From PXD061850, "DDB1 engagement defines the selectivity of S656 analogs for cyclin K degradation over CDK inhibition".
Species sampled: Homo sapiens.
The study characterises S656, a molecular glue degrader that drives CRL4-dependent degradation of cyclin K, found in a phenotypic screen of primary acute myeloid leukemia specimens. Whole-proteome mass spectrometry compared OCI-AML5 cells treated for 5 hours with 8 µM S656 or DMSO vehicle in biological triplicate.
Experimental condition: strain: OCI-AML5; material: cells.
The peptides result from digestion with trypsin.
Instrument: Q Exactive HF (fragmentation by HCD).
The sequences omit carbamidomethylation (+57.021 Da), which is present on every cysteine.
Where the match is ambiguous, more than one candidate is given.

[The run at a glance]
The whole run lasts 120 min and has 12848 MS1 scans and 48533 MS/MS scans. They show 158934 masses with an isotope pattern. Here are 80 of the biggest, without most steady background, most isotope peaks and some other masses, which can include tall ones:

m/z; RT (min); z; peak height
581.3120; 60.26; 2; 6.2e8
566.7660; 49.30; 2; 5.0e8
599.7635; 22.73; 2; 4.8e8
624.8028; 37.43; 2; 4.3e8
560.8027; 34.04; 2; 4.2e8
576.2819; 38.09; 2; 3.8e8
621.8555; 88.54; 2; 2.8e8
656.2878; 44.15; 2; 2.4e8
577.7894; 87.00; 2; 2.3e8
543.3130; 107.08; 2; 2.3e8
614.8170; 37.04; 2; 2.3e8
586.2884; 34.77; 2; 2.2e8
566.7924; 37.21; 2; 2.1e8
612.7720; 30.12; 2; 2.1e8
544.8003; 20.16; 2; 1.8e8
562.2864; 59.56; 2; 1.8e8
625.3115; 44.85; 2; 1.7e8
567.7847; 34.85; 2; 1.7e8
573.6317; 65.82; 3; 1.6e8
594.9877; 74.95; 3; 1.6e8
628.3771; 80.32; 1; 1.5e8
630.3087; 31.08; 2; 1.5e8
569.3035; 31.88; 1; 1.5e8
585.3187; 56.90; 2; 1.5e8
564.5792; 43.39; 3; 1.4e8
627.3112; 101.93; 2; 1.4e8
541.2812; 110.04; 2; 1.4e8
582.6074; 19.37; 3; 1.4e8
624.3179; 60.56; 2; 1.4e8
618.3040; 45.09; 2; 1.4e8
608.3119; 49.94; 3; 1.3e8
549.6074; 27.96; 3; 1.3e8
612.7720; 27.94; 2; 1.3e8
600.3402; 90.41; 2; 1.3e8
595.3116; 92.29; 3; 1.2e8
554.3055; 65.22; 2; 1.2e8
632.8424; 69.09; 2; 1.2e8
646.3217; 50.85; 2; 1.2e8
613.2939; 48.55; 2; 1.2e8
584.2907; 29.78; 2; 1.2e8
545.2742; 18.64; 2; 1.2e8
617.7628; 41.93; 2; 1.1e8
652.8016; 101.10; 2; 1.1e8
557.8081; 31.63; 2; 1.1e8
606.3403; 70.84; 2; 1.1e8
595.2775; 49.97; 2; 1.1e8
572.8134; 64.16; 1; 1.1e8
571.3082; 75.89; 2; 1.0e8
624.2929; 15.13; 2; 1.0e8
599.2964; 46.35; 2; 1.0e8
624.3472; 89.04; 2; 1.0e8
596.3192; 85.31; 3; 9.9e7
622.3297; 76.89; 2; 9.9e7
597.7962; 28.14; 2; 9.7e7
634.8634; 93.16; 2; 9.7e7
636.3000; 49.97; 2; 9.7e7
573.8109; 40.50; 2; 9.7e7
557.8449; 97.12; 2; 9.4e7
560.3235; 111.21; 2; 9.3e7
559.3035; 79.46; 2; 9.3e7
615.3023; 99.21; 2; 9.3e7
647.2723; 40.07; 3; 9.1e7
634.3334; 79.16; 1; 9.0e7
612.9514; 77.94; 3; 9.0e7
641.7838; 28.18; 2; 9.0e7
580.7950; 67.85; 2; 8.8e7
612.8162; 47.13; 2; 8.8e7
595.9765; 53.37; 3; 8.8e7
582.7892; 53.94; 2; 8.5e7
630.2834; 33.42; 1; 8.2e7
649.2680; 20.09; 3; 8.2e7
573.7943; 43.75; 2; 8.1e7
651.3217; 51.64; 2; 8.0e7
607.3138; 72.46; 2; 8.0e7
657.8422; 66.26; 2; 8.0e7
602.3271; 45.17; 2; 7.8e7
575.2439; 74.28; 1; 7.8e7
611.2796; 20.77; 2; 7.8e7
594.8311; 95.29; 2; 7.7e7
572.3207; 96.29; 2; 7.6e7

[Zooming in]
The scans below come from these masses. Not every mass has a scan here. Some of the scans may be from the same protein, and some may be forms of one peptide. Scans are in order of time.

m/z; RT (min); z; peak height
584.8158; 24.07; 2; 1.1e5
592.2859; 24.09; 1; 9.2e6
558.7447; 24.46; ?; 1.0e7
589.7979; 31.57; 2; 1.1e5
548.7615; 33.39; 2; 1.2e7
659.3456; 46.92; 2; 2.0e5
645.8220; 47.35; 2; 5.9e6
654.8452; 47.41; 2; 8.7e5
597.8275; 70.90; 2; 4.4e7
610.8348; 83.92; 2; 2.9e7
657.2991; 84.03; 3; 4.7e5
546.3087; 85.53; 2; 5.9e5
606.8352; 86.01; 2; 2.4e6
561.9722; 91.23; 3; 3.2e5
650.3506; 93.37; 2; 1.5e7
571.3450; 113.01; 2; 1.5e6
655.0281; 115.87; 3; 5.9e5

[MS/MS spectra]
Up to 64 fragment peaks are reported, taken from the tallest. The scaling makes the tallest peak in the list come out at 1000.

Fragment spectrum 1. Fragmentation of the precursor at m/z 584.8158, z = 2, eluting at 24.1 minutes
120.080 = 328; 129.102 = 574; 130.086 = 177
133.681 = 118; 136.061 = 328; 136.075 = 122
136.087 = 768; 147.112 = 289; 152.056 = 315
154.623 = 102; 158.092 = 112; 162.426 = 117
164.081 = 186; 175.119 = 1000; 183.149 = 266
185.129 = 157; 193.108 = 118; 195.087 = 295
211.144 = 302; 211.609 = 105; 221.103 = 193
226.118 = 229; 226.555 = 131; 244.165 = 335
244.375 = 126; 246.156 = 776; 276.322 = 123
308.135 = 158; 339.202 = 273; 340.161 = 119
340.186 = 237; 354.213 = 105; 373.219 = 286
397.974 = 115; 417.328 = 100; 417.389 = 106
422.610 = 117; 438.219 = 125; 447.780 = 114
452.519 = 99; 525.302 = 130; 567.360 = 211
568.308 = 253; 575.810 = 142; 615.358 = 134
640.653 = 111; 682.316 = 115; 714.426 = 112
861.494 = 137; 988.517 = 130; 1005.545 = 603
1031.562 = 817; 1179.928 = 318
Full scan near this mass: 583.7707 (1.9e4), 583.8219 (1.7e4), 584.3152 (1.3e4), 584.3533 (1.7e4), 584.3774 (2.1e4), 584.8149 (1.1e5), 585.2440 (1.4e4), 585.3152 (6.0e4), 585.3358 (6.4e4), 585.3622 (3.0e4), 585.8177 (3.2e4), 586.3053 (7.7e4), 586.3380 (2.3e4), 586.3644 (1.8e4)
Assigned peaks: 175.119 y1 | 136.087 a1 | 1005.545 y9 | 120.080 immonium F | 373.219 y3 | 221.103 b2 | 164.081 b1 | 308.135 b3 | 575.810 prec-18^2 | 861.494 y7 | 615.358 y5 | 988.517 y9-17 | 193.108 a2 | 158.092 y1-17 | 714.426 y6
Top candidate: (+26)-HGSFVNKPTR [90%]
From: SHC-transforming protein 1 (SHC1, P29353)

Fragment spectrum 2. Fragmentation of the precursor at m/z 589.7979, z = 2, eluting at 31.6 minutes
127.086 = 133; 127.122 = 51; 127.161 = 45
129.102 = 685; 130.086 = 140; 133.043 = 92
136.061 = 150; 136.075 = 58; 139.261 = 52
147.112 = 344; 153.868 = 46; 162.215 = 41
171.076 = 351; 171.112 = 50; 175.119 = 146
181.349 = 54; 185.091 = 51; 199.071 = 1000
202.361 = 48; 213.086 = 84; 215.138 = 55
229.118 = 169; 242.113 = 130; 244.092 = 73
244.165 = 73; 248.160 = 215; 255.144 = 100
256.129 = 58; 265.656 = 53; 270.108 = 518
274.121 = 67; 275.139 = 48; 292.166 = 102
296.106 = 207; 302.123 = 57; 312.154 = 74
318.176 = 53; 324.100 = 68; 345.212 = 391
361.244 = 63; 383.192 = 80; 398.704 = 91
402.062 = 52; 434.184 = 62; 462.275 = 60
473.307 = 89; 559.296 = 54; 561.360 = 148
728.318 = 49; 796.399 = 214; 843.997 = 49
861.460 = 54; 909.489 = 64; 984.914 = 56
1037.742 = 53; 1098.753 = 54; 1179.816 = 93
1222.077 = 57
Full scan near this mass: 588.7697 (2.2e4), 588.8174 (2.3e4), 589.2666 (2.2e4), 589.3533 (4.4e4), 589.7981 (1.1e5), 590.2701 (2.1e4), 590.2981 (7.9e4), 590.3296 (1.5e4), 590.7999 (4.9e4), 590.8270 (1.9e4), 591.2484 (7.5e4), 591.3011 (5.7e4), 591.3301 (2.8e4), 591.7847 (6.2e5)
Assigned peaks: 199.071 b2 | 129.102 y1-18 | 270.108 b3 | 345.212 y3 | 171.076 a2 | 147.112 y1 | 248.160 y2 | 796.399 y6 | 296.106 internal CY-28 | 130.086 y1-17 | 242.113 a3 | 292.166 internal YK | 133.043 immonium C(cam) | 398.704 y6^2 | 473.307 y4 | 383.192 b4 | 324.100 internal CY | 274.121 internal IC | 909.489 y7 | 136.075 immonium Y
Top candidate: (+26)-DGAICYKPTK [85%]
From: Lymphocyte antigen 75 (LY75, O60449)

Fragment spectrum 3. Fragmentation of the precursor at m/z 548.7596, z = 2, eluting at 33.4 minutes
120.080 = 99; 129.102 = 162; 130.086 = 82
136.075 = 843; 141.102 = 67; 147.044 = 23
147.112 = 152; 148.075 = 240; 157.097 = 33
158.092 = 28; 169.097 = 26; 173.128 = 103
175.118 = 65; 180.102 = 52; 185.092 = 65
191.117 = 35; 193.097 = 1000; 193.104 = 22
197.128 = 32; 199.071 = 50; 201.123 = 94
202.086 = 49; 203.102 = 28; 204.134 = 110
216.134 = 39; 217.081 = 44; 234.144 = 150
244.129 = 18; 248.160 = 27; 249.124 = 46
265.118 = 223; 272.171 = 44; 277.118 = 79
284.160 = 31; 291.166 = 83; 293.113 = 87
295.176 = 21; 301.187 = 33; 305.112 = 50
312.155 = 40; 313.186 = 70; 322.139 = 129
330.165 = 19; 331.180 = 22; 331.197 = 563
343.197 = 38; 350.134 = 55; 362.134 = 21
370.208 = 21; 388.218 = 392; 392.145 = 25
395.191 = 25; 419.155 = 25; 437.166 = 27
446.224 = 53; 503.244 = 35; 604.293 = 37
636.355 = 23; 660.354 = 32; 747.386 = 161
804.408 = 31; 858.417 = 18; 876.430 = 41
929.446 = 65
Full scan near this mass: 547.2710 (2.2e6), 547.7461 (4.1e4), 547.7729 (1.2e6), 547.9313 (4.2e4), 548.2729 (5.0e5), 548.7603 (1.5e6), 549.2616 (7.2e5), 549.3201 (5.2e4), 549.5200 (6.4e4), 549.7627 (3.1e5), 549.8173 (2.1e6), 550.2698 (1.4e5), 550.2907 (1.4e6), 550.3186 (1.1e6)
Assigned peaks: none made
Top candidate: unidentified

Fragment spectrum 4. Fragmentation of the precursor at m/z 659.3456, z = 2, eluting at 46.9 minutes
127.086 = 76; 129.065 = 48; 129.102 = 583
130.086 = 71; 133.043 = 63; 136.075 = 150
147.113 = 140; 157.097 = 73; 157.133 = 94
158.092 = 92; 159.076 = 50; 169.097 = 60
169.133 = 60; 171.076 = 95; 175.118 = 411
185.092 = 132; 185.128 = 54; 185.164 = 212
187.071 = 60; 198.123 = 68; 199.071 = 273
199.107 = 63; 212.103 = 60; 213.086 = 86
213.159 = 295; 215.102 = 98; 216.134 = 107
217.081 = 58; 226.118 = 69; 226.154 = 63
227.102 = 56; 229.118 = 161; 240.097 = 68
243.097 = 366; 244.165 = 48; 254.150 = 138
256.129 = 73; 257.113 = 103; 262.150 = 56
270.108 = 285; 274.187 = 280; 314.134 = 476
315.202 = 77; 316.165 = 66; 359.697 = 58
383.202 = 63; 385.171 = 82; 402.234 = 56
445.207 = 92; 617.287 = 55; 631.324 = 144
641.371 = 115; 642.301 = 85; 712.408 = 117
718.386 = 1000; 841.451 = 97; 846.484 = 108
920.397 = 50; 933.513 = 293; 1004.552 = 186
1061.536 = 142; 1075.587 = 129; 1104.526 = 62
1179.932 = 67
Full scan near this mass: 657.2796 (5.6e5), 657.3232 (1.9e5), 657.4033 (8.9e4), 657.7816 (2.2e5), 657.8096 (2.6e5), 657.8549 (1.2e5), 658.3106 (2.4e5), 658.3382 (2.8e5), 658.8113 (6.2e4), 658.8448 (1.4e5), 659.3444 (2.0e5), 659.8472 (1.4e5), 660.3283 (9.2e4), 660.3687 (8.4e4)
Assigned peaks: 718.386 y6 | 314.134 b3 | 175.118 y1 | 243.097 b2 | 933.513 y8 | 274.187 y2 | 1004.552 y9 | 1075.587 y10 | 846.484 y7 | 215.102 a2 | 445.207 internal PFAE | 158.092 y1-17 | 385.171 b4 | 316.165 internal PFA | 359.697 y6^2
Top candidate: (+26)-TDAASKPFAEVR [85%]
From: Peptidyl-prolyl cis-trans isomerase G (PPIG, Q13427)

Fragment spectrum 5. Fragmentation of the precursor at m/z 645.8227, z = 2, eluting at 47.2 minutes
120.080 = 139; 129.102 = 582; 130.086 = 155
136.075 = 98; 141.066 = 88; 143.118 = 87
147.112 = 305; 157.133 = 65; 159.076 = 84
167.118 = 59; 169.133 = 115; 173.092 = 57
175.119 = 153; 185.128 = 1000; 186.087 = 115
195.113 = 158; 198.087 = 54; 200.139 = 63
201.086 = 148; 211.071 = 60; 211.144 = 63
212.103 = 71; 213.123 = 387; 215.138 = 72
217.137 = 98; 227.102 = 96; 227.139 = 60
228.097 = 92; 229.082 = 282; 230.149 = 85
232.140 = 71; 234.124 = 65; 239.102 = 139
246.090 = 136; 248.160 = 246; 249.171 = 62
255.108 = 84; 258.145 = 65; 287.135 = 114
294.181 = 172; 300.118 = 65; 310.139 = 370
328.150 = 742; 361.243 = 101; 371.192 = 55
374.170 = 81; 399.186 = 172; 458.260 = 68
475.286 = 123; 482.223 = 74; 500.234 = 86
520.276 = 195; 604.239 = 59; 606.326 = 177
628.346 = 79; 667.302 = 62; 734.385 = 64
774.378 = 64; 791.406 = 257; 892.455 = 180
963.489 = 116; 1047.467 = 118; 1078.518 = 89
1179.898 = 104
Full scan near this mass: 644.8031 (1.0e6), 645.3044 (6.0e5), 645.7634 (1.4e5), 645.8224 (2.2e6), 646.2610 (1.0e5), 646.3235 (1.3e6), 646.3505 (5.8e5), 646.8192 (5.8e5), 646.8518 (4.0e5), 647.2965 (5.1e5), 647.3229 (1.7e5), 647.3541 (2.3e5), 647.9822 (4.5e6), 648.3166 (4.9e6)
Assigned peaks: 185.128 a2 | 328.150 b3 | 129.102 y1-18 | 213.123 b2 | 310.139 b3-18 | 147.112 y1 | 791.406 y7 | 248.160 y2 | 892.455 y8 | 606.326 y5 | 399.186 b4 | 195.113 b2-18 | 130.086 y1-17 | 246.090 internal MN | 475.286 y4 | 963.489 y9 | 186.087 internal GQ | 287.135 internal TGQ | 361.243 y3 | 1078.518 y10 | 141.066 internal TG-18 | 500.234 b5 | 230.149 y2-18 | 159.076 internal TG | 482.223 b5-18 | 215.138 internal LT | 458.260 y4-17 | 734.385 y6 | 774.378 y7-17 | 667.302 b7-18 | 173.092 internal AT | 371.192 a4
Top candidate: (+26)-VSDATGQMNLTK [90%]
From: Macrophage-capping protein (CAPG, P40121)

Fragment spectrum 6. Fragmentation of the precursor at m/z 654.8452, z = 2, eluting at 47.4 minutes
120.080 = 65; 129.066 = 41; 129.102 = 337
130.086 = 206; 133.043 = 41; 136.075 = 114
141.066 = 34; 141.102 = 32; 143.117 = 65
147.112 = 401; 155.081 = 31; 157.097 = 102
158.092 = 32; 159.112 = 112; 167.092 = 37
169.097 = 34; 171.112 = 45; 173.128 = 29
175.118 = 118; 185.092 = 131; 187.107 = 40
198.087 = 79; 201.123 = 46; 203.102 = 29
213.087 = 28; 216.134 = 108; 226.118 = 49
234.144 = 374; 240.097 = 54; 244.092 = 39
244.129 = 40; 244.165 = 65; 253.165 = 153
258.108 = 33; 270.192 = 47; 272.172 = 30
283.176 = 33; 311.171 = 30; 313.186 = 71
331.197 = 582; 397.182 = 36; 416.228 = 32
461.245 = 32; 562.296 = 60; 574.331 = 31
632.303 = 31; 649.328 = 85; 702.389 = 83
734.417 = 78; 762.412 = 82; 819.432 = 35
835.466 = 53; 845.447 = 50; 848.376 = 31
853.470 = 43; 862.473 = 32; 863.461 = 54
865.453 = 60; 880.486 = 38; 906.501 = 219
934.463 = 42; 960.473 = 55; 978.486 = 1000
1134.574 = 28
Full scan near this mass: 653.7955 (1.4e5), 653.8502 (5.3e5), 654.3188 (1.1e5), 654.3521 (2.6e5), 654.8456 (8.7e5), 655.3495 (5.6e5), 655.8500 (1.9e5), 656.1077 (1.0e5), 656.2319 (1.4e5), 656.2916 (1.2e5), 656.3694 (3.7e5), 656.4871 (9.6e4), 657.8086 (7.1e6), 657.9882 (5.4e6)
Assigned peaks: 978.486 b8 | 331.197 y3 | 147.112 y1 | 234.144 y2 | 129.102 y1-18 | 130.086 y1-17 | 253.165 b2-17 | 185.092 internal PS | 136.075 immonium Y | 216.134 y2-18 | 157.097 internal PS-28 | 649.328 b5 | 762.412 b6 | 734.417 a6 | 313.186 y3-18 | 562.296 b4 | 960.473 b8-18 | 863.461 b7 | 835.466 a7 | 845.447 b7-18 | 270.192 b2 | 201.123 internal SL | 416.228 b3-17 | 632.303 b5-17 | 173.128 internal SL-28 | 213.087 internal DP
Top candidate: IRYESLTDPSK [99%]
From: Heat shock protein HSP 90-beta (HSP90AB1, P08238) (or a close relative)

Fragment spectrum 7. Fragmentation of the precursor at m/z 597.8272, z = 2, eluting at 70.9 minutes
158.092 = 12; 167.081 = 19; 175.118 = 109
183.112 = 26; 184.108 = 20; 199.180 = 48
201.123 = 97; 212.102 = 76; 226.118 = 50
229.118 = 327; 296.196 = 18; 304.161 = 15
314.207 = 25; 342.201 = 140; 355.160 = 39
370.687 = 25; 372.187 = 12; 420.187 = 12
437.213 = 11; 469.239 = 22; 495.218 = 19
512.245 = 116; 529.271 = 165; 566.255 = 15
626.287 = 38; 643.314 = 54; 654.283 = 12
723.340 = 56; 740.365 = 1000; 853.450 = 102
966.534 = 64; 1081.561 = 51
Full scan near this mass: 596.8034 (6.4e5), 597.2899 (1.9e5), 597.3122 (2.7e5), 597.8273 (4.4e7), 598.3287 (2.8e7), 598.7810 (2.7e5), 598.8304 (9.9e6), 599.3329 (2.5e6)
Assigned peaks: 740.365 y6 | 229.118 b2 | 529.271 y4 | 342.201 b3 | 512.245 y4-17 | 175.118 y1 | 853.450 y7 | 201.123 a2 | 212.102 internal PN | 966.534 y8 | 723.340 y6-17 | 643.314 y5 | 1081.561 y9 | 226.118 internal PQ | 355.160 internal PQE | 626.287 y5-17 | 370.687 y6^2 | 314.207 a3 | 184.108 internal PN-28 | 566.255 internal PNPQE | 304.161 y2 | 158.092 y1-17 | 437.213 internal PNPQ
Top candidate: IDIIPNPQER [99%]
From: Heat shock protein HSP 90-beta (HSP90AB1, P08238) (or a close relative)

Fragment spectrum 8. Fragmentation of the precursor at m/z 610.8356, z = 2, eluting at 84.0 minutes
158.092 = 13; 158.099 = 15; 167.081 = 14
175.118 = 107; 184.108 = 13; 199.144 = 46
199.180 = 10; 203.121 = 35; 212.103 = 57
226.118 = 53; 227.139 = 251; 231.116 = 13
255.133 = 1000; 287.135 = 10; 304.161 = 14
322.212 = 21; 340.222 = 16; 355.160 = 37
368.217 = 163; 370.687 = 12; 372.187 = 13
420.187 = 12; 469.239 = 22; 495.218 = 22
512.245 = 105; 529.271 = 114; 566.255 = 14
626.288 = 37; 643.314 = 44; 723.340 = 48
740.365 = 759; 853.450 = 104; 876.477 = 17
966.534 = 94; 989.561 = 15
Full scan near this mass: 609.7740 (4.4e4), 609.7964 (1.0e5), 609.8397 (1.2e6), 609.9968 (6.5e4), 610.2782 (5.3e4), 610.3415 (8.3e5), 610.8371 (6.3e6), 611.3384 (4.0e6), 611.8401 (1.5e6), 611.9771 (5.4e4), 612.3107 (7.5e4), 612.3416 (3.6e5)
Compared with scan 7, this peptide measures about 26.02 Da heavier. Recurring here: scan 7's y1, y2, y4, y5, y6, y6^2, y7 and y8. Shifted by that mass: that scan's b2 to 255.133, b3 to 368.217.
Assigned peaks: 255.133 b2 | 740.365 y6 | 227.139 a2 | 368.217 b3 | 529.271 y4 | 175.118 y1 | 512.245 y4-17 | 853.450 y7 | 966.534 y8 | 212.103 internal PN | 226.118 internal PQ | 723.340 y6-17 | 643.314 y5 | 355.160 internal PQE | 626.288 y5-17 | 340.222 a3 | 566.255 internal PNPQE | 304.161 y2 | 158.092 y1-17 | 184.108 internal PN-28 | 370.687 y6^2 | 287.135 y2-17
Top candidate: (+26)-IDIIPNPQER [85%]
From: Heat shock protein HSP 90-beta (HSP90AB1, P08238) (or a close relative)

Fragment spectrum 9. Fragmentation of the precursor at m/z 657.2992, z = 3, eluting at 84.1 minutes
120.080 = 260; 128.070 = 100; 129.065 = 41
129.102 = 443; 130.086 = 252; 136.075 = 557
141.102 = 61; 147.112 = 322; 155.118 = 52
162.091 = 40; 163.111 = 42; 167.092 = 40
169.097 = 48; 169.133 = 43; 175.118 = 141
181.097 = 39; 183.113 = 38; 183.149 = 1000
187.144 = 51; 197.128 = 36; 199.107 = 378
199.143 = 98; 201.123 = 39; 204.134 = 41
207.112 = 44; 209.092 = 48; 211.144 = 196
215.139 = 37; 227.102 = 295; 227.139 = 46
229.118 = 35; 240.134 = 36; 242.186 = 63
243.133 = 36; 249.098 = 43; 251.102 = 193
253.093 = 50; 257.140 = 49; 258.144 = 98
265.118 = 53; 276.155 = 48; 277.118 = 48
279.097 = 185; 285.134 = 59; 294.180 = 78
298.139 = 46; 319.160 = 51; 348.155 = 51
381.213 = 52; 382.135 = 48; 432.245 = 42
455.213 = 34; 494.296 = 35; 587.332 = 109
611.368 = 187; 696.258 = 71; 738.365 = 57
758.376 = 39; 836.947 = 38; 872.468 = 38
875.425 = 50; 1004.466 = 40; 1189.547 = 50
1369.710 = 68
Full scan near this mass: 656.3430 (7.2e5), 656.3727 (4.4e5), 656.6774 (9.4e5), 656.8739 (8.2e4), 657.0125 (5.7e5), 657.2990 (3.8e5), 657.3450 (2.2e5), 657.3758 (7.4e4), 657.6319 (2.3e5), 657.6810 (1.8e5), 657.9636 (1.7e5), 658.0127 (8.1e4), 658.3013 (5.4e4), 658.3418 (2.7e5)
Assigned peaks: 183.149 a2 | 136.075 immonium Y | 129.102 y1-18 | 147.112 y1 | 120.080 immonium F | 130.086 y1-17 | 211.144 b2 | 251.102 internal YD-28 | 279.097 internal YD | 294.180 y2 | 738.365 y6 | 381.213 y3 | 253.093 internal HD | 875.425 y7 | 1189.547 y10 | 382.135 internal EHD | 1004.466 y8 | 201.123 internal LS | 183.113 internal LS-18 | 215.139 internal EL-28 | 243.133 internal EL | 494.296 y4
Top candidate: (+26)-ALYDYEGQEHDELSFK [85%]
From: Protein kinase C and casein kinase substrate in neurons protein 2 (PACSIN2, Q9UNF0)

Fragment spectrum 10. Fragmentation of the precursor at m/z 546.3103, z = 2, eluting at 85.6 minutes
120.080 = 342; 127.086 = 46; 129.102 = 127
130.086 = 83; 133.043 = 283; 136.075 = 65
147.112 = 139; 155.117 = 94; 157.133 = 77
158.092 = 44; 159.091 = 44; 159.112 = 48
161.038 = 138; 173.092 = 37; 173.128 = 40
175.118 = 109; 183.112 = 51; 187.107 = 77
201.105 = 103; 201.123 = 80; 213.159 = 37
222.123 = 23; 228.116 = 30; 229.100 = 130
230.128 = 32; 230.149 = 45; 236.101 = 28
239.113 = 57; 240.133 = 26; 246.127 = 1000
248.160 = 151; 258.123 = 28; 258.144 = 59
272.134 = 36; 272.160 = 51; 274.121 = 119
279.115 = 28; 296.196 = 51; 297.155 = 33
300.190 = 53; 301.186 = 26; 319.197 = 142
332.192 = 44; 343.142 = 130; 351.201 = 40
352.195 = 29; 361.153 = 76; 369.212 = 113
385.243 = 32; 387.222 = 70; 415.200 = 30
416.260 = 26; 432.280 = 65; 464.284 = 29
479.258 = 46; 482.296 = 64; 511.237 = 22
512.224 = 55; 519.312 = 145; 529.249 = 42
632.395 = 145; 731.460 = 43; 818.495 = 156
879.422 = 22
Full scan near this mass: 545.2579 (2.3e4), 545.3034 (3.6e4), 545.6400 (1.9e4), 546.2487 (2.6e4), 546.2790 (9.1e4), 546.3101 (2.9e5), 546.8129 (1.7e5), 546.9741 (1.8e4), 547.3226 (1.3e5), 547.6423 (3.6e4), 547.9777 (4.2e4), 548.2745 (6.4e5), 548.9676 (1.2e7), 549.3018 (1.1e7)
Assigned peaks: 246.127 a2 | 133.043 a1 | 818.495 y8 | 248.160 y2 | 519.312 y5 | 632.395 y6 | 319.197 y3 | 147.112 y1 | 343.142 b3-18 | 129.102 y1-18 | 274.121 b2 | 130.086 y1-17 | 201.123 internal LS | 187.107 internal SV | 361.153 b3 | 387.222 internal SVIS | 432.280 y4 | 300.190 internal LSV | 183.112 internal LS-18 | 272.160 internal SLA | 159.112 internal SV-28 | 230.149 y2-18 | 731.460 y7 | 173.128 internal LS-28 | 213.159 internal VI | 173.092 internal AT | 385.243 internal ISLA | 301.186 y3-18
Top candidate: CLSVISLATK [99%]
From: Wings apart-like protein homolog (WAPL, Q7Z5K2)

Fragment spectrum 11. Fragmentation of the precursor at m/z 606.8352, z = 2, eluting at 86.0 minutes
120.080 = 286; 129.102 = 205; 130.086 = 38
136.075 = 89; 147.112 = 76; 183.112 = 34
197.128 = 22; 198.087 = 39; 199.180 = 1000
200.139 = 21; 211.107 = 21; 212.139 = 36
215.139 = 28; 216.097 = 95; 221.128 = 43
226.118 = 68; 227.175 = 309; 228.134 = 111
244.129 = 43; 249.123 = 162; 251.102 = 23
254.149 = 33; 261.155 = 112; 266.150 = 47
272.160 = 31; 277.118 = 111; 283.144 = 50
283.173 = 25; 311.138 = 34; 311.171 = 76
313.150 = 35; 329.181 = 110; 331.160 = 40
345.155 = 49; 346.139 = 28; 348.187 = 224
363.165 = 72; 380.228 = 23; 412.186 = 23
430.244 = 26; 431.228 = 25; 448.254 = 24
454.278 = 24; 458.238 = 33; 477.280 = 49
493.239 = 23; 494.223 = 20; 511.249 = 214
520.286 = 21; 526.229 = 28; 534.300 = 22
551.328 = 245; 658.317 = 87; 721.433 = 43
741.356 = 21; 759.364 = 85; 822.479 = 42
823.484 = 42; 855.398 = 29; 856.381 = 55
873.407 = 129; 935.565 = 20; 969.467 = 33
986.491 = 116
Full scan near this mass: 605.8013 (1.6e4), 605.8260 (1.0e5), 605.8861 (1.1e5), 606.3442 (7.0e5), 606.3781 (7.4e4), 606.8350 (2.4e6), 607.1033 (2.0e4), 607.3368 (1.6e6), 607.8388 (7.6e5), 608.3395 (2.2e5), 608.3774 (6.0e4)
Assigned peaks: 199.180 a2 | 227.175 b2 | 120.080 immonium F | 348.187 y3 | 511.249 y4 | 129.102 y1-18 | 249.123 internal TF | 873.407 y7 | 986.491 y8 | 261.155 y2 | 228.134 internal IN | 329.181 internal INT | 216.097 internal NT | 136.075 immonium Y | 658.317 y5 | 759.364 y6 | 147.112 y1 | 311.171 internal INT-18 | 363.165 internal NTF | 856.381 y7-17 | 283.144 internal FY-28 | 345.155 internal NTF-18 | 244.129 y2-17 | 221.128 internal TF-28 | 331.160 y3-17 | 198.087 internal NT-18 | 130.086 y1-17 | 311.138 internal FY | 969.467 y8-17 | 855.398 y7-18 | 526.229 internal NTFY | 251.102 internal YS | 493.239 y4-18 | 412.186 internal TFY | 741.356 y6-18 | 200.139 internal IN-28 | 494.223 y4-17
Top candidate: LIINTFYSNK [99%]
From: Heat shock protein HSP 90-beta (HSP90AB1, P08238) (or a close relative)

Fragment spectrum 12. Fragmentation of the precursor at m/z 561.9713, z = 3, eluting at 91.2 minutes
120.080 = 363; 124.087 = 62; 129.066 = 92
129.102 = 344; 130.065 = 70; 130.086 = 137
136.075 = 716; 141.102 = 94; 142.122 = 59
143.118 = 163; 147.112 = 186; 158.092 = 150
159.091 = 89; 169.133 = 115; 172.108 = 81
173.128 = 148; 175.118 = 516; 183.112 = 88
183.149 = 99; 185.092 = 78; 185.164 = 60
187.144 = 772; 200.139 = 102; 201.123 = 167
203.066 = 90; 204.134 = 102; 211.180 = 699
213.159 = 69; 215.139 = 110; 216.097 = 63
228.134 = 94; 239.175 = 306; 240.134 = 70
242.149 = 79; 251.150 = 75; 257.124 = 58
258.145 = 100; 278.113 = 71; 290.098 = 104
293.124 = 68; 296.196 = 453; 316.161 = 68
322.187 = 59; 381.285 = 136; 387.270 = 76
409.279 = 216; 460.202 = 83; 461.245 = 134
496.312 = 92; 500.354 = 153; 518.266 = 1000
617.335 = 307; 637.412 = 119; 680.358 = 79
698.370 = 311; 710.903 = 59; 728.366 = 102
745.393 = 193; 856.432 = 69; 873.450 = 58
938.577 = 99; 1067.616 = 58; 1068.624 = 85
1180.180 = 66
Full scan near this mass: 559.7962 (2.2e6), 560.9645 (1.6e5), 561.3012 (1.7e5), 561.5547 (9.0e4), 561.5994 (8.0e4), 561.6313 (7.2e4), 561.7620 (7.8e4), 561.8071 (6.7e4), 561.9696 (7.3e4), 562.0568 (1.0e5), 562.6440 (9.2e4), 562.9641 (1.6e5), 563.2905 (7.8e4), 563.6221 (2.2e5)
Assigned peaks: 518.266 y6 | 211.180 a2 | 175.118 y1 | 296.196 b3 | 698.370 b7 | 617.335 y7 | 239.175 b2 | 409.279 b4 | 745.393 y8 | 201.123 internal LS | 158.092 y1-17 | 173.128 internal LS-28 | 381.285 a4 | 461.245 y5 | 290.098 internal SSD | 200.139 internal QV-28 | 728.366 y8-17 | 258.145 internal GLS | 228.134 internal QV | 496.312 b5 | 129.066 internal GA | 203.066 internal SD | 183.112 internal LS-18 | 242.149 internal LQ | 680.358 b7-18 | 240.134 internal GLS-18 | 856.432 y9-17 | 316.161 y3-17 | 216.097 internal GAS | 257.124 internal QQ | 873.450 y9
Top candidate: (+26)-VIGLSSDLQQVGGASAR [85%]
From: Eukaryotic translation initiation factor 3 subunit F (EIF3F, O00303)

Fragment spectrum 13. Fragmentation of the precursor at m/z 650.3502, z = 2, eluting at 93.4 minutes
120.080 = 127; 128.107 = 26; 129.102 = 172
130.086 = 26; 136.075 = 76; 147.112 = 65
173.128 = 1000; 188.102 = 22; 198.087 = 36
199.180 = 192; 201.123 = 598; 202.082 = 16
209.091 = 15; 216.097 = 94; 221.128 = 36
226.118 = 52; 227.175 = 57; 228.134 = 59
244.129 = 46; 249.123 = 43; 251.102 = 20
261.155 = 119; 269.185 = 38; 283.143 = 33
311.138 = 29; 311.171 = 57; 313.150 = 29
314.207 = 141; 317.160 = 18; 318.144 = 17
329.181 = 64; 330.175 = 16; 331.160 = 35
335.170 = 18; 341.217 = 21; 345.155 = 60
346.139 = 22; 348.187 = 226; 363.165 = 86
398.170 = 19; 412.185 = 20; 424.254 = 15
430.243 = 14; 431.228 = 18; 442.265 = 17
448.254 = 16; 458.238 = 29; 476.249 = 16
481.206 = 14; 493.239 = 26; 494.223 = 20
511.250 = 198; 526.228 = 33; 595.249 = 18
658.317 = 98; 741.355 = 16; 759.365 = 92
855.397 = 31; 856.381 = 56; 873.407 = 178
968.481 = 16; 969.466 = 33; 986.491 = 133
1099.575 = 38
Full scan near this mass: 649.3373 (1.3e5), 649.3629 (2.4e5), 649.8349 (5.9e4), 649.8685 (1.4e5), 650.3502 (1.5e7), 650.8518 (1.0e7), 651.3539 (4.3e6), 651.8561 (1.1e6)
Against scan 11, the neutral mass is about 87.03 Da heavier. Shared peaks include that scan's y1, y2, y3, y4, y5, y6, y7 and y8. Moved by the same mass: scan 11's b2 to 314.207 (b3 here).
Assigned peaks: 173.128 a2 | 201.123 b2 | 348.187 y3 | 511.250 y4 | 199.180 internal LI-28 | 873.407 y7 | 129.102 y1-18 | 314.207 b3 | 986.491 y8 | 120.080 immonium F | 261.155 y2 | 658.317 y5 | 216.097 internal NT | 759.365 y6 | 363.165 internal NTF | 136.075 immonium Y | 147.112 y1 | 329.181 internal INT | 345.155 internal NTF-18 | 228.134 internal IN | 311.171 internal INT-18 | 227.175 internal LI | 856.381 y7-17 | 244.129 y2-17 | 249.123 internal TF | 1099.575 y9 | 198.087 internal NT-18 | 221.128 internal TF-28 | 331.160 y3-17 | 969.466 y8-17 | 283.143 internal FY-28 | 526.228 internal NTFY | 855.397 y7-18 | 311.138 internal FY | 493.239 y4-18 | 130.086 y1-17 | 188.102 internal NT-28 | 341.217 internal IIN | 412.185 internal TFY | 251.102 internal YS | 494.223 y4-17 | 398.170 internal FYS | 442.265 internal IINT | 330.175 y3-18 | 741.355 y6-18 | 476.249 internal INTF | 968.481 y8-18 | 202.082 internal SN
Top candidate: SLIINTFYSNK [99%]
From: Heat shock protein HSP 90-beta (HSP90AB1, P08238) (or a close relative)

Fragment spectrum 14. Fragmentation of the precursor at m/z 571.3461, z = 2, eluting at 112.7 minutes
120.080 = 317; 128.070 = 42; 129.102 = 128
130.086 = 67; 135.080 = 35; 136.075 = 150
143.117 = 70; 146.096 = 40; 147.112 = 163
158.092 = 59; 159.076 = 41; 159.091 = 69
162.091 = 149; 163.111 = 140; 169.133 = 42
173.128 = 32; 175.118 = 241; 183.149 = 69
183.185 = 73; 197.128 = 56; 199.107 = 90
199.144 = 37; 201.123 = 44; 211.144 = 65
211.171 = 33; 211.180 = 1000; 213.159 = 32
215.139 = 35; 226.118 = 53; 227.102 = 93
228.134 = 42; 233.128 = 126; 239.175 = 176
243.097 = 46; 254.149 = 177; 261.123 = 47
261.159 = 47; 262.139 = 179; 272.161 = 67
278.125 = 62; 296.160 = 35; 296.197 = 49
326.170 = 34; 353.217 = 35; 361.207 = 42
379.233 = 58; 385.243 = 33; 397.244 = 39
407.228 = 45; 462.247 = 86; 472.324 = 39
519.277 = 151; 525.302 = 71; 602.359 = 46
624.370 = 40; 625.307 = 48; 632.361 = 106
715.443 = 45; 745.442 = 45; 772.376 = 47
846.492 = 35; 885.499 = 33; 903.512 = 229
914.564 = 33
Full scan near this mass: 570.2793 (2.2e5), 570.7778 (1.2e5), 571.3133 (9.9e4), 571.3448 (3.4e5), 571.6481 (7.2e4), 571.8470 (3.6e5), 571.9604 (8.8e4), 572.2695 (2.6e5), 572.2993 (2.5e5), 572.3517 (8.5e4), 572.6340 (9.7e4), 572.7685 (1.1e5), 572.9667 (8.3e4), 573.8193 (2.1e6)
Assigned peaks: 211.180 a2 | 903.512 y9 | 262.139 y2 | 254.149 internal IGT-18 | 239.175 b2 | 147.112 y1 | 519.277 y5 | 129.102 y1-18 | 632.361 y6 | 272.161 internal IGT | 130.086 y1-17 | 379.233 b4-18 | 197.128 internal TL-18 | 296.197 b3 | 745.442 y7 | 201.123 internal TV | 361.207 y3 | 159.076 internal GT | 397.244 b4 | 215.139 internal TL | 846.492 y8 | 385.243 internal IGTL | 885.499 y9-18 | 173.128 internal TV-28
Top candidate: (+26)-VIGTLLGTVDK [75%]
From: Eukaryotic translation initiation factor 3 subunit F (EIF3F, O00303), if the peptide is right

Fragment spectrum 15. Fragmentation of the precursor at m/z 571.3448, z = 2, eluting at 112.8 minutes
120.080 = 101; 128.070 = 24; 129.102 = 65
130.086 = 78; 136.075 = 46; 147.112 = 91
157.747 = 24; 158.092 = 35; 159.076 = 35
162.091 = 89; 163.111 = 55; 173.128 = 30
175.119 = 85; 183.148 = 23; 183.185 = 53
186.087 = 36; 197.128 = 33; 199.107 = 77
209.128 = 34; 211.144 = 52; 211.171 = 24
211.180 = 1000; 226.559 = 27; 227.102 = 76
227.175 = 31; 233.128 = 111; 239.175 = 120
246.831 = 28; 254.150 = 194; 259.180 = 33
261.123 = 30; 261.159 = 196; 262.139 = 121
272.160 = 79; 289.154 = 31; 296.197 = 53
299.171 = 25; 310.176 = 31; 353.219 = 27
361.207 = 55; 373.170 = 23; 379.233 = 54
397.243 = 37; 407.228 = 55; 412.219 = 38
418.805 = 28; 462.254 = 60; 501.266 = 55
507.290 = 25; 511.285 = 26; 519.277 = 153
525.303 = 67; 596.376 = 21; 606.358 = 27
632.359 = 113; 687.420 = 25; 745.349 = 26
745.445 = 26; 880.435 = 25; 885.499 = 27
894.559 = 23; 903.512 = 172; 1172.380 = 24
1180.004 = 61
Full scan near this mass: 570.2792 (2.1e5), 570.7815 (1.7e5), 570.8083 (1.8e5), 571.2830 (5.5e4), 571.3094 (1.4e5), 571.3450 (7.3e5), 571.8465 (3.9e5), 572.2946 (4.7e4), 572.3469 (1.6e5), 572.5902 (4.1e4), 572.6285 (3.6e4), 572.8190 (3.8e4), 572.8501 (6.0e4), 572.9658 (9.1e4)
Assigned peaks: 211.180 a2 | 254.150 internal IGT-18 | 903.512 y9 | 519.277 y5 | 262.139 y2 | 239.175 b2 | 632.359 y6 | 147.112 y1 | 272.160 internal IGT | 130.086 y1-17 | 129.102 y1-18 | 462.254 y4 | 501.266 y5-18 | 361.207 y3 | 379.233 b4-18 | 296.197 b3 | 397.243 b4 | 159.076 internal GT | 227.175 internal LL | 885.499 y9-18 | 745.445 y7 | 373.170 internal GTVD
Top candidate: (+26)-VIGTLLGTVDK [85%]
From: Eukaryotic translation initiation factor 3 subunit F (EIF3F, O00303)

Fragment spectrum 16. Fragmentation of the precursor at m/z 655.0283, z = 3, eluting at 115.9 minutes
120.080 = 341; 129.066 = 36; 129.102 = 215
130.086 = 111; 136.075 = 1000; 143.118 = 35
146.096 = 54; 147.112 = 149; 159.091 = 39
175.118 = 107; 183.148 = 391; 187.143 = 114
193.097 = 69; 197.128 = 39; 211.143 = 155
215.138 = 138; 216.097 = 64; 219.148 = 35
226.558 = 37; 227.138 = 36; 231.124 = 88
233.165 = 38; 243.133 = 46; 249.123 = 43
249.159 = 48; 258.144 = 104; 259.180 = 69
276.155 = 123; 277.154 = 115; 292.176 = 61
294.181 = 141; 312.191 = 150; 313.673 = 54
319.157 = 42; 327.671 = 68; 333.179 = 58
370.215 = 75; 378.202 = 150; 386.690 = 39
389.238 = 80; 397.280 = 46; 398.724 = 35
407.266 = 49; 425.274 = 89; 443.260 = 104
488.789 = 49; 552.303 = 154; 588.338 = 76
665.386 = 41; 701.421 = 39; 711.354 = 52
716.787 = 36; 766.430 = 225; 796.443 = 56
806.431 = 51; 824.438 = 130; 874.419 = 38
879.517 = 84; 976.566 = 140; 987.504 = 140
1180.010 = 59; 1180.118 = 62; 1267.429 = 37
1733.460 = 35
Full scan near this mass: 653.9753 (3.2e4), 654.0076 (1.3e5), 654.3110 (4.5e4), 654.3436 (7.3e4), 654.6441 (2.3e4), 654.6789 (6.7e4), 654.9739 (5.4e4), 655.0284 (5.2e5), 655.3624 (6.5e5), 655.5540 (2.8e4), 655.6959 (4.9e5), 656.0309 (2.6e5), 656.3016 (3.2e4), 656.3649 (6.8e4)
Assigned peaks: 136.075 immonium Y | 183.148 internal PI-28 | 120.080 immonium F | 766.430 y6 | 129.102 y1-18 | 211.143 internal PI | 552.303 y4 | 312.191 internal PIT | 378.202 internal TLY | 147.112 y1 | 294.181 internal PIT-18 | 987.504 b8 | 976.566 y8 | 215.138 internal IT | 824.438 b7 | 276.155 y2 | 277.154 internal LY | 187.143 internal IT-28 | 130.086 y1-17 | 258.144 y2-18 | 425.274 internal PITL | 879.517 y7 | 389.238 y3 | 588.338 internal PITLY | 327.671 b5^2 | 216.097 internal SQ | 292.176 b2 | 796.443 a7 | 806.431 b7-18 | 488.789 y8^2 | 249.159 internal LY-28 | 243.133 internal LE | 319.157 b5-17^2 | 665.386 y5 | 701.421 internal PITLYL | 197.128 internal IT-18
Top candidate: (+26)-KHSQFIGYPITLYLEK [30%]; or (+26)-KHSQFLGYPITLYLEK [30%]
Mass alone cannot separate the I and L versions.
From: Heat shock protein HSP 90-beta (HSP90AB1, P08238) (or a close relative), if the peptide is right

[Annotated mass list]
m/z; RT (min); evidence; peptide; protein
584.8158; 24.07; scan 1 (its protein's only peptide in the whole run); (+26)-HGSFVNKPTR; SHC1 (rests on one peptide)
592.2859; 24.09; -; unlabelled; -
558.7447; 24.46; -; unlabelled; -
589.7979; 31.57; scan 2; (+26)-DGAICYKPTK; LY75
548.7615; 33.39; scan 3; unlabelled; -
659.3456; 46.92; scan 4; (+26)-TDAASKPFAEVR; PPIG
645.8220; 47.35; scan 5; (+26)-VSDATGQMNLTK; CAPG
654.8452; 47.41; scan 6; IRYESLTDPSK; HSP90AB1 (or a close relative)
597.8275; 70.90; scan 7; IDIIPNPQER; HSP90AB1 (or a close relative)
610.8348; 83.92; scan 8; (+26)-IDIIPNPQER; HSP90AB1 (or a close relative)
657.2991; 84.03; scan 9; (+26)-ALYDYEGQEHDELSFK; PACSIN2
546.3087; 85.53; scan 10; CLSVISLATK; WAPL
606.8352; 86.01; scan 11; LIINTFYSNK; HSP90AB1 (or a close relative)
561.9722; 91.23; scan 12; (+26)-VIGLSSDLQQVGGASAR; EIF3F
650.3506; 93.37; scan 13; SLIINTFYSNK; HSP90AB1 (or a close relative)
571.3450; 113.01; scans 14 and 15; (+26)-VIGTLLGTVDK; EIF3F
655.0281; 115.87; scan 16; (+26)-KHSQFIGYPITLYLEK (only a guess); HSP90AB1 (or a close relative), if the peptide is right

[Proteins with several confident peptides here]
- Scans 6, 7, 8, 11 and 13: 4 peptides of Heat shock protein HSP 90-beta (HSP90AB1, P08238). These scans cover residues 26-36, 54-64 and 73-82 of its 724 residues. Each could also come from a close relative. Scan 16 may belong here too.
- Scans 12 and 15: 2 peptides of Eukaryotic translation initiation factor 3 subunit F (EIF3F, O00303). These scans cover residues 116-126 and 262-278 of its 357 residues. Scan 14 may belong here too.